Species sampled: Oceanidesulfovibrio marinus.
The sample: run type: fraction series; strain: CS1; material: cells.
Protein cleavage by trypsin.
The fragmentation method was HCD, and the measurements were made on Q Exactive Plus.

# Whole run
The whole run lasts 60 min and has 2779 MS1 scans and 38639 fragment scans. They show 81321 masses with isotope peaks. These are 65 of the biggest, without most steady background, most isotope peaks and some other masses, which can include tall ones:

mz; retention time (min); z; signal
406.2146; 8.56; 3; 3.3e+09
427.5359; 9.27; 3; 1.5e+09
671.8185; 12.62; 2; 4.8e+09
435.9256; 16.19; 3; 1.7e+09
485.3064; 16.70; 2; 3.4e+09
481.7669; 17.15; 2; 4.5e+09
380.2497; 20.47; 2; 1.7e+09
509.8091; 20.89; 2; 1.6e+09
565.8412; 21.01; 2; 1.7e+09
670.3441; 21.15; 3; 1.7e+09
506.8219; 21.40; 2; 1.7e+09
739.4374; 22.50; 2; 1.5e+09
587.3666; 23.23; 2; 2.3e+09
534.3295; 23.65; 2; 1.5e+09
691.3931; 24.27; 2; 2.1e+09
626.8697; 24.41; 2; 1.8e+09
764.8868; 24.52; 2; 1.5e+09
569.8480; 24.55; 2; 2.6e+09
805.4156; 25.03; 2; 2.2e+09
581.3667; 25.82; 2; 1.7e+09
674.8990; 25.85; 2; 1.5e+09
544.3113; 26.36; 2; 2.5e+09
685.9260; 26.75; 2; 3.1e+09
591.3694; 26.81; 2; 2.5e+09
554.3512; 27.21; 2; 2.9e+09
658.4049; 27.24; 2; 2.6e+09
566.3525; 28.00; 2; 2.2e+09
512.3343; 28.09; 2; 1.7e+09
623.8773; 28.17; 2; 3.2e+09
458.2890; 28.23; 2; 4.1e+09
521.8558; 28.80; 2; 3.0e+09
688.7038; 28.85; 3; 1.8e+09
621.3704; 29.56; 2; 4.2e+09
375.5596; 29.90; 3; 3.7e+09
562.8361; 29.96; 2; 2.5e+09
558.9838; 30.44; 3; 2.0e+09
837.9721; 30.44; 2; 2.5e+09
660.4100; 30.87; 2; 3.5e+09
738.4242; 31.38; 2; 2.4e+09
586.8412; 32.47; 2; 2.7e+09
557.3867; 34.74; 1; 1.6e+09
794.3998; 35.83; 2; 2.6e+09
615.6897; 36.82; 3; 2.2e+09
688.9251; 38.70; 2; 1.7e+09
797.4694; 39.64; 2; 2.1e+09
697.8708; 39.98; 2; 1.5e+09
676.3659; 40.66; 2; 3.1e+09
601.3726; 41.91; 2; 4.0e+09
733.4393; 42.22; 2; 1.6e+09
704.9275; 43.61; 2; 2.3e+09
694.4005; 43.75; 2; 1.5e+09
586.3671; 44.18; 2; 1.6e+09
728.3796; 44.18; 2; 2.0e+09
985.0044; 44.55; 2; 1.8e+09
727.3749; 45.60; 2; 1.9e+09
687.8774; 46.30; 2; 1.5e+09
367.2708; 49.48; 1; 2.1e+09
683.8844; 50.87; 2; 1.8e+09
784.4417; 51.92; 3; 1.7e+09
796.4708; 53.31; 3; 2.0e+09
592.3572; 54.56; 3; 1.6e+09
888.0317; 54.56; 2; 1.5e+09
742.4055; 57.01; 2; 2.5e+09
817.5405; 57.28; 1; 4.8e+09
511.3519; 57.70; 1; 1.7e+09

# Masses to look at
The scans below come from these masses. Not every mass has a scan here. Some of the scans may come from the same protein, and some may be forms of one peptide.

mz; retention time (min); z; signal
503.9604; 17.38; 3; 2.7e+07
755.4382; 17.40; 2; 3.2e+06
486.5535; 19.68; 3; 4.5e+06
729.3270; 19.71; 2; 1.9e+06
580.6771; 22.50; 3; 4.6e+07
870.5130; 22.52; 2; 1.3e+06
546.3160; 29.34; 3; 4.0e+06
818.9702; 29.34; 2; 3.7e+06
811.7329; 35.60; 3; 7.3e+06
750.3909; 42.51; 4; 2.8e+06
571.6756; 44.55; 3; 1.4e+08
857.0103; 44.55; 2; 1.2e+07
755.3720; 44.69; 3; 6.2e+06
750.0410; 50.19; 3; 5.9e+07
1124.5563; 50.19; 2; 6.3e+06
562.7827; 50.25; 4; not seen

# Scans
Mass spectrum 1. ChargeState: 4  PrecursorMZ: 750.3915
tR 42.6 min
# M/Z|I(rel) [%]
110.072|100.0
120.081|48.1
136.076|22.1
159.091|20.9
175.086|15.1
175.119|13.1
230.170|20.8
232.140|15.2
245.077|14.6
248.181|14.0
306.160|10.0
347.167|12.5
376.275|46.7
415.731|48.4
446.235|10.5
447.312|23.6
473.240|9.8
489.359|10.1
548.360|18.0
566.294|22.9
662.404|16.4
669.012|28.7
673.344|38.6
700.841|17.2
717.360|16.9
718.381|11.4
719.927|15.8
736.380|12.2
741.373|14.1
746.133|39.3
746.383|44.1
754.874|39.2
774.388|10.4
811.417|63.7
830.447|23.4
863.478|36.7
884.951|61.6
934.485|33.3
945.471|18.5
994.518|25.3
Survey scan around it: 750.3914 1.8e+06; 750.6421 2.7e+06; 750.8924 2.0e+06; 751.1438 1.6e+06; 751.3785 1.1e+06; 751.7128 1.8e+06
Explained peaks: 110.072 (imm. H), 811.417 (b12++), 884.951 (b13++), 415.731 (b5++), 120.081 (imm. F), 376.275 (y1+), 746.383 (precursor-NH3++++ M+1), 746.133 (precursor-NH3++++), 754.874 (b11++), 673.344 (b10++), 863.478 (y6+), 934.485 (b14++), 669.012 (b15+++), 994.518 (y7+), 447.312 (y2+), 566.294 (y8++), 136.076 (imm. Y), 230.170 (cleaved tag), 548.360 (y3+), 662.404 (y4+), 245.077 (int(DE))
Matches:
- [+229.1629]-TIRDDELASDYLFVHMNSNTAK[+229.1629]	0.99

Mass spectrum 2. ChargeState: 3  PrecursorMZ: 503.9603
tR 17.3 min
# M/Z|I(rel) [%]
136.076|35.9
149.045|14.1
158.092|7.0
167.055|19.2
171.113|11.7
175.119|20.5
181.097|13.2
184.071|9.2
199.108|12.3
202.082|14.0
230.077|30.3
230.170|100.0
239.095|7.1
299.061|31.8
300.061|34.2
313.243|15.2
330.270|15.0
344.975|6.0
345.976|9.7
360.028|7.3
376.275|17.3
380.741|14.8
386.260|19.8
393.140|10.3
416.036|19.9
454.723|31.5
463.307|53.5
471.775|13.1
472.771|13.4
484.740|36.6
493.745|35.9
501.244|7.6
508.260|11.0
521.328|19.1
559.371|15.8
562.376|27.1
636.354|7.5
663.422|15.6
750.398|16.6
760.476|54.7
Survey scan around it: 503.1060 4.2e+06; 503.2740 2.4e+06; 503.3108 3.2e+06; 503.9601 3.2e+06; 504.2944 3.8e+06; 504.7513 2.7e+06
Explained peaks: 230.170 (cleaved tag), 760.476 (y5+), 463.307 (y2+), 136.076 (imm. Y), 230.077 (b2+), 562.376 (y3+), 376.275 (y1+), 750.398 (b4+), 559.371 (y6++), 663.422 (y4+), 380.741 (y5++), 202.082 (a2+), 393.140 (b3+), 636.354 (int(DYK[+229.1629]))
Matches:
- NDYK[+229.1629]PTVSK[+229.1629]	0.99

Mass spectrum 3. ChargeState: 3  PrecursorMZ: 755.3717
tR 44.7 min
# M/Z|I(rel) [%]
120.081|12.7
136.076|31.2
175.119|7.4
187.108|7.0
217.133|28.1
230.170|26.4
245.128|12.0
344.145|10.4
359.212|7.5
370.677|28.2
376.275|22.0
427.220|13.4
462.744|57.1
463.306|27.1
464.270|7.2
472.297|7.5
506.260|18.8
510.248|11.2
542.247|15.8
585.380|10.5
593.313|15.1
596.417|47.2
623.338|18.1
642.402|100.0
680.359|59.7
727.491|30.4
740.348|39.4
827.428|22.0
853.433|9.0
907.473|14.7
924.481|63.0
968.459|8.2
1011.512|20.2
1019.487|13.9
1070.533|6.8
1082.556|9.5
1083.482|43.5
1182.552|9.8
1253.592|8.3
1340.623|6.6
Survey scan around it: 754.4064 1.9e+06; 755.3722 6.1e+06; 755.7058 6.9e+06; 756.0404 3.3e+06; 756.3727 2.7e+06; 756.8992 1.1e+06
Explained peaks: 924.481 (y6+), 680.359 (y4+), 462.744 (y6++), 1083.482 (b7+), 740.348 (b4+), 217.133 (int(PF-CO)), 463.306 (y2+), 230.170 (cleaved tag), 827.428 (y5+), 376.275 (y1+), 1011.512 (y7+), 506.260 (y7++), 623.338 (y3+), 593.313 (b3+), 1019.487 (b7-CH4SO+), 120.081 (imm. F), 245.128 (int(PF)), 344.145 (int(IDD)), 1182.552 (b8+), 1082.556 (y8+), 853.433 (b5+), 1253.592 (b9+), 968.459 (b6+), 464.270 (b2+), 1340.623 (b10+)
Matches:
- [+229.1629]-SFEM[+15.9949]IDDVASPFGC[+57.0215]SK[+229.1629]	0.99

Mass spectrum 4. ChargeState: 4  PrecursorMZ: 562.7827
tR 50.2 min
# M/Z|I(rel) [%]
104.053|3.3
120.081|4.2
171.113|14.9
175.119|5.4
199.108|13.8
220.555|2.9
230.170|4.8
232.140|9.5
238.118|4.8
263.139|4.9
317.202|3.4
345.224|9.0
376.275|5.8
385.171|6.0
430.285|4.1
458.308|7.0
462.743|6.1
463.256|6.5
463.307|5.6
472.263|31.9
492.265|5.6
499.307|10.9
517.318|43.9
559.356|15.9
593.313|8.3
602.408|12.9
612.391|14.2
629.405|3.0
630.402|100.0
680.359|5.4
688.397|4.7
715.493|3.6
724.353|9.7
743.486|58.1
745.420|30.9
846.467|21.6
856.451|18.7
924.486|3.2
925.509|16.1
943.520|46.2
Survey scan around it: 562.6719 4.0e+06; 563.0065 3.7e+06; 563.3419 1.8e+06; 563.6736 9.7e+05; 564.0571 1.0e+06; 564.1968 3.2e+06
Compared with scan 3, this peptide measures about 15.99 Da lighter. Recurring here: scan 3's b3+, y1+, y2+, y4+, y6+ and y6++. Moved by the same mass: scan 3's b4+ to 724.353.
Explained peaks: 724.353 (b4+), 593.313 (b3+), 462.743 (y6++), 376.275 (y1+), 463.307 (y2+), 680.359 (y4+), 230.170 (cleaved tag), 120.081 (imm. F), 317.202 (b1+), 104.053 (imm. M), 924.486 (y6+)
Matches:
- [+229.1629]-SFEMIDDVASPFGC[+57.0215]SK[+229.1629]	0.90

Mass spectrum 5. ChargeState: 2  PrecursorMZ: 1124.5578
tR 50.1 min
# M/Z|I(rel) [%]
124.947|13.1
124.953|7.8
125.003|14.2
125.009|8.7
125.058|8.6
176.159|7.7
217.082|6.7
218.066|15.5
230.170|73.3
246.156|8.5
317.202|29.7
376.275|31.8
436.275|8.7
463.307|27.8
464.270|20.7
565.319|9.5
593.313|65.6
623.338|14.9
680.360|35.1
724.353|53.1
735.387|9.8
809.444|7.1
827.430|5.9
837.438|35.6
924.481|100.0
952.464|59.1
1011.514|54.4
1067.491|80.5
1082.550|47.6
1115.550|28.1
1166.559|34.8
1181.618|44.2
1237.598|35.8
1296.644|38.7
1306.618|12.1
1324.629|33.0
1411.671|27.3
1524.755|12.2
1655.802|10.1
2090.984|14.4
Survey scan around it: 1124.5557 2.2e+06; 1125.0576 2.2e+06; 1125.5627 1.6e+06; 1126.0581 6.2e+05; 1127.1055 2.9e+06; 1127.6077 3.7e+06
The same neutral mass as scan 4, at another charge and at about the same time. Recurring here: scan 4's b1+, b3+, b4+, y1+, y2+, y4+ and y6+.
Explained peaks: 924.481 (y6+), 1067.491 (b7+), 230.170 (cleaved tag), 593.313 (b3+), 952.464 (b6+), 1011.514 (y7+), 724.353 (b4+), 1082.550 (y8+), 1181.618 (y9+), 1296.644 (y10+), 1237.598 (b9+), 837.438 (b5+), 680.360 (y4+), 1166.559 (b8+), 1324.629 (b10+), 376.275 (y1+), 317.202 (b1+), 1115.550 (precursor-H2O++), 463.307 (y2+), 1411.671 (y11+), 464.270 (b2+), 623.338 (y3+), 1524.755 (y12+), 1306.618 (b10-H2O+), 1655.802 (y13+), 565.319 (a3+), 436.275 (a2+), 809.444 (a5+), 827.430 (y5+)
Matches:
- [+229.1629]-SFEMIDDVASPFGC[+57.0215]SK[+229.1629]	0.99

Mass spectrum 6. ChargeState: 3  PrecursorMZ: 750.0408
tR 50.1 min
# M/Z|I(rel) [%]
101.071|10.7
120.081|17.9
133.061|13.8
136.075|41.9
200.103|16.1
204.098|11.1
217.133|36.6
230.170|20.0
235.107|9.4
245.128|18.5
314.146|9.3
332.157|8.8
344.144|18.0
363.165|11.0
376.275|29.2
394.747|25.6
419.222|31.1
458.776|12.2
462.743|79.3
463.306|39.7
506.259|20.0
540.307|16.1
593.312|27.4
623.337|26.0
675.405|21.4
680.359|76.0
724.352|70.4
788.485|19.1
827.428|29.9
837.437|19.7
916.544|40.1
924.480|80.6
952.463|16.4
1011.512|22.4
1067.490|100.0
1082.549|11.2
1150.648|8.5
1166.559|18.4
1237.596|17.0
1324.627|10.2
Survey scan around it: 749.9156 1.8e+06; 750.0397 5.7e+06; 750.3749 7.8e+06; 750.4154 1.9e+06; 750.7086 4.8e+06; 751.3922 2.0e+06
Same neutral mass as scan 5, in a different charge state and at about the same time. Shared peaks include scan 5's y1+, y2+, y3+, y4+, y5+, y6+, y7+ and y8+.
Explained peaks: 1067.490 (b7+), 924.480 (y6+), 462.743 (y6++), 680.359 (y4+), 724.352 (b4+), 463.306 (y2+), 217.133 (int(PF-CO)), 827.428 (y5+), 376.275 (y1+), 593.312 (b3+), 623.337 (y3+), 1011.512 (y7+), 230.170 (cleaved tag), 506.259 (y7++), 837.437 (b5+), 245.128 (int(PF)), 1166.559 (b8+), 344.144 (int(IDD)), 120.081 (imm. F), 1237.596 (b9+), 952.463 (b6+), 1082.549 (y8+), 1324.627 (b10+), 332.157 (int(SPF))
Matches:
- [+229.1629]-SFEMIDDVASPFGC[+57.0215]SK[+229.1629]	0.99

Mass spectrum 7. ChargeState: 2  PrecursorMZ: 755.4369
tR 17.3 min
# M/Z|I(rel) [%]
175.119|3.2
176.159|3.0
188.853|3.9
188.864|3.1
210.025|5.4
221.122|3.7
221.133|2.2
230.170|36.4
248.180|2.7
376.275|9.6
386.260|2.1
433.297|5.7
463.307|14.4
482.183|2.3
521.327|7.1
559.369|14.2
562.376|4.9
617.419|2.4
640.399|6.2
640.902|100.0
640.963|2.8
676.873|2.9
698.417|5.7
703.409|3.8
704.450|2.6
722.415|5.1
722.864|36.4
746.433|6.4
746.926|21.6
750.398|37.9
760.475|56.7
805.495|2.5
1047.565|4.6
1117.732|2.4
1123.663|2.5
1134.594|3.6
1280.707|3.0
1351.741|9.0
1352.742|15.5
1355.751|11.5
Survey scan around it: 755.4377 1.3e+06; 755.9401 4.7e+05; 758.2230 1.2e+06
The same neutral mass as scan 2, in a different charge state and at about the same time. Shared peaks include scan 2's b4+, y1+, y2+, y3+, y5+ and y6++.
Explained peaks: 640.902 (y7++), 760.475 (y5+), 750.398 (b4+), 230.170 (cleaved tag), 746.926 (precursor-NH3++), 463.307 (y2+), 559.369 (y6++), 376.275 (y1+), 521.327 (int(YK[+229.1629])), 746.433 (precursor-H2O++), 698.417 (y8++), 562.376 (y3+), 1047.565 (b7+), 1134.594 (b8+), 1117.732 (y6+)
Matches:
- NDYK[+229.1629]PTVSK[+229.1629]	0.99

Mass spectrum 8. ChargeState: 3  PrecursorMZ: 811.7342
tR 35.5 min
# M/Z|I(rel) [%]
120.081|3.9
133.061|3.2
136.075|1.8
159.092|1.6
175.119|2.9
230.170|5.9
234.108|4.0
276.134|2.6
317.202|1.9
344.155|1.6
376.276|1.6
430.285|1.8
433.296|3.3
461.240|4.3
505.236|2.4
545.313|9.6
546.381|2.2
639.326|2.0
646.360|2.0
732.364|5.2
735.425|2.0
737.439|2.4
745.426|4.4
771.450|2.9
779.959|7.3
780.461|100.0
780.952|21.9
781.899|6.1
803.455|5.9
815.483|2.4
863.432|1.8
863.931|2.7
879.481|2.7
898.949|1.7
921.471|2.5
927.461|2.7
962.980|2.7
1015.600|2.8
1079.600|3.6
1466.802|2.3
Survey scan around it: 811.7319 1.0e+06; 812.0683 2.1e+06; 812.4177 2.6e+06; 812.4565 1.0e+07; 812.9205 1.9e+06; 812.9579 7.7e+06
Explained peaks: 781.899 (b12++), 230.170 (cleaved tag), 732.364 (b11++), 461.240 (b6++), 234.108 (y2+), 120.081 (imm. F), 133.061 (y1+), 863.931 (b13++ M+1), 927.461 (b15++), 962.980 (b16++), 921.471 (b6+), 639.326 (b10++), 863.432 (b13++), 136.075 (imm. Y), 898.949 (b14++), 344.155 (y3-H2O+), 159.092 (imm. W)
Matches:
- [+229.1629]-RPHGEDPASTWVYAGAFQTN	0.99

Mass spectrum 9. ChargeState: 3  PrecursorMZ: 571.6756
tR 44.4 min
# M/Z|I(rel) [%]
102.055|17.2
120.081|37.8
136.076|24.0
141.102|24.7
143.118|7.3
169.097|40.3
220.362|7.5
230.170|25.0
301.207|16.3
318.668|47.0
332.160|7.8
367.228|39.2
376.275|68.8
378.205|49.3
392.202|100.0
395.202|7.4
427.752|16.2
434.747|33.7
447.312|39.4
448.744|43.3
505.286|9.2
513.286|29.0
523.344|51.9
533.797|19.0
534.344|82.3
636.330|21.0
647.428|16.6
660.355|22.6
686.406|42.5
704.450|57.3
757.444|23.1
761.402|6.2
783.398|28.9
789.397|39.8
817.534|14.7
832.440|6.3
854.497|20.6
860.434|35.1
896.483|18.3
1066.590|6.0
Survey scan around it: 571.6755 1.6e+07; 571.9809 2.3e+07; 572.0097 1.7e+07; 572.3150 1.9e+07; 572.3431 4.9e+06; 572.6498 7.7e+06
Explained peaks: 392.202 (b5++), 534.344 (y3+), 376.275 (y1+), 704.450 (y5+), 318.668 (b4++), 448.744 (b6++), 447.312 (y2+), 367.228 (b1+), 120.081 (imm. F), 783.398 (b5+), 230.170 (cleaved tag), 636.330 (b4+), 533.797 (b8++), 896.483 (b6+), 647.428 (y4+), 817.534 (y6+), 505.286 (b7++), 1066.590 (b8+)
Matches:
- [+229.1629]-HPGDFLLGLSAK[+229.1629]	0.99
Likely also present: [+229.1629]-APDFEAPAYFK[+229.1629], charge 3, m/z 571.98; its peaks: 513.286 (b3+), 523.344 (y2+), 660.355 (b4+), 686.406 (y3+), 757.444 (y4+), 789.397 (b5+), 854.497 (y5+), 860.434 (b6+)

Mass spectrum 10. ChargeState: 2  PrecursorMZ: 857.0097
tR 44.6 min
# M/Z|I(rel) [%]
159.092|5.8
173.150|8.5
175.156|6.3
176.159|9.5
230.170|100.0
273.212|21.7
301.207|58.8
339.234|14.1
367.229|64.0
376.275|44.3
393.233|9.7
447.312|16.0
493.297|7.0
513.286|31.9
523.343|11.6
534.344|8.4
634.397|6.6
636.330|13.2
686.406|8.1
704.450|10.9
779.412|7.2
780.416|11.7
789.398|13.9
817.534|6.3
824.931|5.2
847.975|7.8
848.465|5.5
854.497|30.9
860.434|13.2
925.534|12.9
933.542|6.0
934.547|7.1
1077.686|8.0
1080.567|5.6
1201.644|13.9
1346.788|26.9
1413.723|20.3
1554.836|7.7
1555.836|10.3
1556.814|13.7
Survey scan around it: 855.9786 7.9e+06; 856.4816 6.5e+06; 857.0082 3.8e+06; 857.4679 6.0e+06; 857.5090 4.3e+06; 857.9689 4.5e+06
Same neutral mass as scan 9, in a different charge state and at about the same time. Recurring here: that scan's b1+, b4+, y1+, y2+, y3+, y5+ and y6+.
Explained peaks: 230.170 (cleaved tag), 367.229 (b1+), 376.275 (y1+), 1346.788 (y11+), 447.312 (y2+), 339.234 (a1+), 636.330 (b4+), 704.450 (y5+), 534.344 (y3+), 1077.686 (y8+), 817.534 (y6+)
Matches:
- [+229.1629]-HPGDFLLGLSAK[+229.1629]	0.99
Likely also present: [+229.1629]-APDFEAPAYFK[+229.1629], charge 2, m/z 857.47; its peaks: 513.286 (b3+), 523.343 (y2+), 686.406 (y3+), 789.398 (b5+), 854.497 (y5+), 860.434 (b6+), 925.534 (y6+), 1201.644 (y8+), 1413.723 (y10+)

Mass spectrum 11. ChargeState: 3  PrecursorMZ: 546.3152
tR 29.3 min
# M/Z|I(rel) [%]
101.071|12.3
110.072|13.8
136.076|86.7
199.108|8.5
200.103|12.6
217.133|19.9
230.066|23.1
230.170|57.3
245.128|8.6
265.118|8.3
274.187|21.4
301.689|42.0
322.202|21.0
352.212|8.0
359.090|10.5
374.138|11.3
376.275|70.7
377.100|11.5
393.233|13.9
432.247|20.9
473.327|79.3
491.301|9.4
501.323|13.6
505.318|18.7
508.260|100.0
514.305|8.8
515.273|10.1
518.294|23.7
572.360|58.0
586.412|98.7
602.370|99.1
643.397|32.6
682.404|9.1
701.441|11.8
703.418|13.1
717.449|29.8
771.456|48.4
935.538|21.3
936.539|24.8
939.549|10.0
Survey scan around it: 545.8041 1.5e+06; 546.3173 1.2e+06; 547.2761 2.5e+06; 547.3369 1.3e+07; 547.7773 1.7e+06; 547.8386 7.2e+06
Explained peaks: 602.370 (y3+), 136.076 (imm. Y), 473.327 (a3+), 376.275 (y1+), 572.360 (b4+), 230.170 (cleaved tag), 771.456 (b6+), 301.689 (y3++), 643.397 (b5+), 505.318 (y2+), 501.323 (b3+), 703.418 (y4+), 200.103 (int(AQ)), 101.071 (imm. Q), 199.108 (int(TP)), 265.118 (int(YT)), 352.212 (y4++)
Matches:
- [+229.1629]-ASLAAQYTPEK[+229.1629]	0.99

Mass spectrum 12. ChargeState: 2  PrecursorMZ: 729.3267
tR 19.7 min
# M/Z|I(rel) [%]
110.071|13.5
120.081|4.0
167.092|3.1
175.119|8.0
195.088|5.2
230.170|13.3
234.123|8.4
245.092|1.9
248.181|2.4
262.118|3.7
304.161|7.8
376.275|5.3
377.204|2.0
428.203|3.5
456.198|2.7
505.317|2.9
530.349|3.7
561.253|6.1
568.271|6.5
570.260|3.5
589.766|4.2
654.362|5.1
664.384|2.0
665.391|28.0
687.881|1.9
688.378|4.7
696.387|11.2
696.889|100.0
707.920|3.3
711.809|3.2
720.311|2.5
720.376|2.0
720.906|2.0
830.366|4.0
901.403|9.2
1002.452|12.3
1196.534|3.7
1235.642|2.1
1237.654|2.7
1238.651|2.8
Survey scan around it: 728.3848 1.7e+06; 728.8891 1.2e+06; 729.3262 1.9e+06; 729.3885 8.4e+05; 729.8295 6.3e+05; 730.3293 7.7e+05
Explained peaks: 110.071 (imm. H), 1002.452 (y8+), 901.403 (y7+), 234.123 (a2+), 175.119 (y1+), 568.271 (y4+), 561.253 (y9-H2O++), 589.766 (y10-H2O++), 120.081 (imm. F), 830.366 (y6+), 1196.534 (y10+), 262.118 (b2+), 428.203 (a4+), 570.260 (y9++), 456.198 (b4+), 245.092 (b2-NH3+)
Matches:
- NFGHTAFDEYTR	0.99

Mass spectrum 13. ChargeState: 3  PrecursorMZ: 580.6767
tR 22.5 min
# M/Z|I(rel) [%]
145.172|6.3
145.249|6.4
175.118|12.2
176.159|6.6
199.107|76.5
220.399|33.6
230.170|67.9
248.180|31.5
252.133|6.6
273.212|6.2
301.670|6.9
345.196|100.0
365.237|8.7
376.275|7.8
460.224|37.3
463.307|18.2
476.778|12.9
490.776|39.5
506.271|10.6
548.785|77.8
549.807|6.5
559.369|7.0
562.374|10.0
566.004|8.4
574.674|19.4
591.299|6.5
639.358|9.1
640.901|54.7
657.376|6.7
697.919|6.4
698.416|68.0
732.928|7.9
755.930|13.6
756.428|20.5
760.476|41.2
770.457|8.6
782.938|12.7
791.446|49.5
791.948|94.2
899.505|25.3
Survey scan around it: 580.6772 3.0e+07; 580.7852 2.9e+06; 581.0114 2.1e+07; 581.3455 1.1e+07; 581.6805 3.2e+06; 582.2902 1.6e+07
Against scan 7, the neutral mass is about 230.15 Da heavier. The peaks in common include scan 7's y1+, y2+, y3+, y5+, y6++, y7++ and y8++.
Explained peaks: 345.196 (b1+), 698.416 (y8++), 230.170 (cleaved tag), 640.901 (y7++), 760.476 (y5+), 490.776 (b4++), 460.224 (b2+), 574.674 (precursor-H2O+++), 463.307 (y2+), 562.374 (y3+), 639.358 (b7++), 376.275 (y1+), 559.369 (y6++)
Matches:
- [+229.1629]-N[+0.9840]DYK[+229.1629]PTVSK[+229.1629]	0.99

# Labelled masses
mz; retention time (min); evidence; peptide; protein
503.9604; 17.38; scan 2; NDYK[+229.1629]PTVSK[+229.1629]; Molybdopterin oxidoreductase (A0A6P1ZMU5)
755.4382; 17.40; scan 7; NDYK[+229.1629]PTVSK[+229.1629]; Molybdopterin oxidoreductase (A0A6P1ZMU5)
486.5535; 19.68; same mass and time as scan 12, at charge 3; NFGHTAFDEYTR; Molybdopterin oxidoreductase (A0A6P1ZMU5)
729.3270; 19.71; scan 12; NFGHTAFDEYTR; Molybdopterin oxidoreductase (A0A6P1ZMU5)
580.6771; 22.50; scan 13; [+229.1629]-N[+0.9840]DYK[+229.1629]PTVSK[+229.1629]; Molybdopterin oxidoreductase (A0A6P1ZMU5)
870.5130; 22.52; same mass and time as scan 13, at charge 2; [+229.1629]-N[+0.9840]DYK[+229.1629]PTVSK[+229.1629]; Molybdopterin oxidoreductase (A0A6P1ZMU5)
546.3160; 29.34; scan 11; [+229.1629]-ASLAAQYTPEK[+229.1629]; Molybdopterin oxidoreductase (A0A6P1ZMU5)
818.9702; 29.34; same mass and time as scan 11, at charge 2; [+229.1629]-ASLAAQYTPEK[+229.1629]; Molybdopterin oxidoreductase (A0A6P1ZMU5)
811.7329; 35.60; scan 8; [+229.1629]-RPHGEDPASTWVYAGAFQTN; Molybdopterin oxidoreductase (A0A6P1ZMU5)
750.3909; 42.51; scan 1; [+229.1629]-TIRDDELASDYLFVHMNSNTAK[+229.1629]; Molybdopterin oxidoreductase (A0A6P1ZMU5)
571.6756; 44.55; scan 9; [+229.1629]-HPGDFLLGLSAK[+229.1629]; Molybdopterin oxidoreductase (A0A6P1ZMU5)
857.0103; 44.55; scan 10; [+229.1629]-HPGDFLLGLSAK[+229.1629]; Molybdopterin oxidoreductase (A0A6P1ZMU5)
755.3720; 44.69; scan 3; [+229.1629]-SFEM[+15.9949]IDDVASPFGC[+57.0215]SK[+229.1629]; Molybdopterin oxidoreductase (A0A6P1ZMU5)
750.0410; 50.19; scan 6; [+229.1629]-SFEMIDDVASPFGC[+57.0215]SK[+229.1629]; Molybdopterin oxidoreductase (A0A6P1ZMU5)
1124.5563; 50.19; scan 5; [+229.1629]-SFEMIDDVASPFGC[+57.0215]SK[+229.1629]; Molybdopterin oxidoreductase (A0A6P1ZMU5)
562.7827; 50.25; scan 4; [+229.1629]-SFEMIDDVASPFGC[+57.0215]SK[+229.1629]; Molybdopterin oxidoreductase (A0A6P1ZMU5)

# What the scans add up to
- Scans 1, 2, 3, 4, 5, 6, 7, 8, 9, 10, 11, 12 and 13: 7 peptides of Molybdopterin oxidoreductase (DQK91_01690, A0A6P1ZMU5). These scans cover residues 50-58, 229-248, 289-299, 444-459, 477-488, 576-597 and 636-647 of its 680 residues.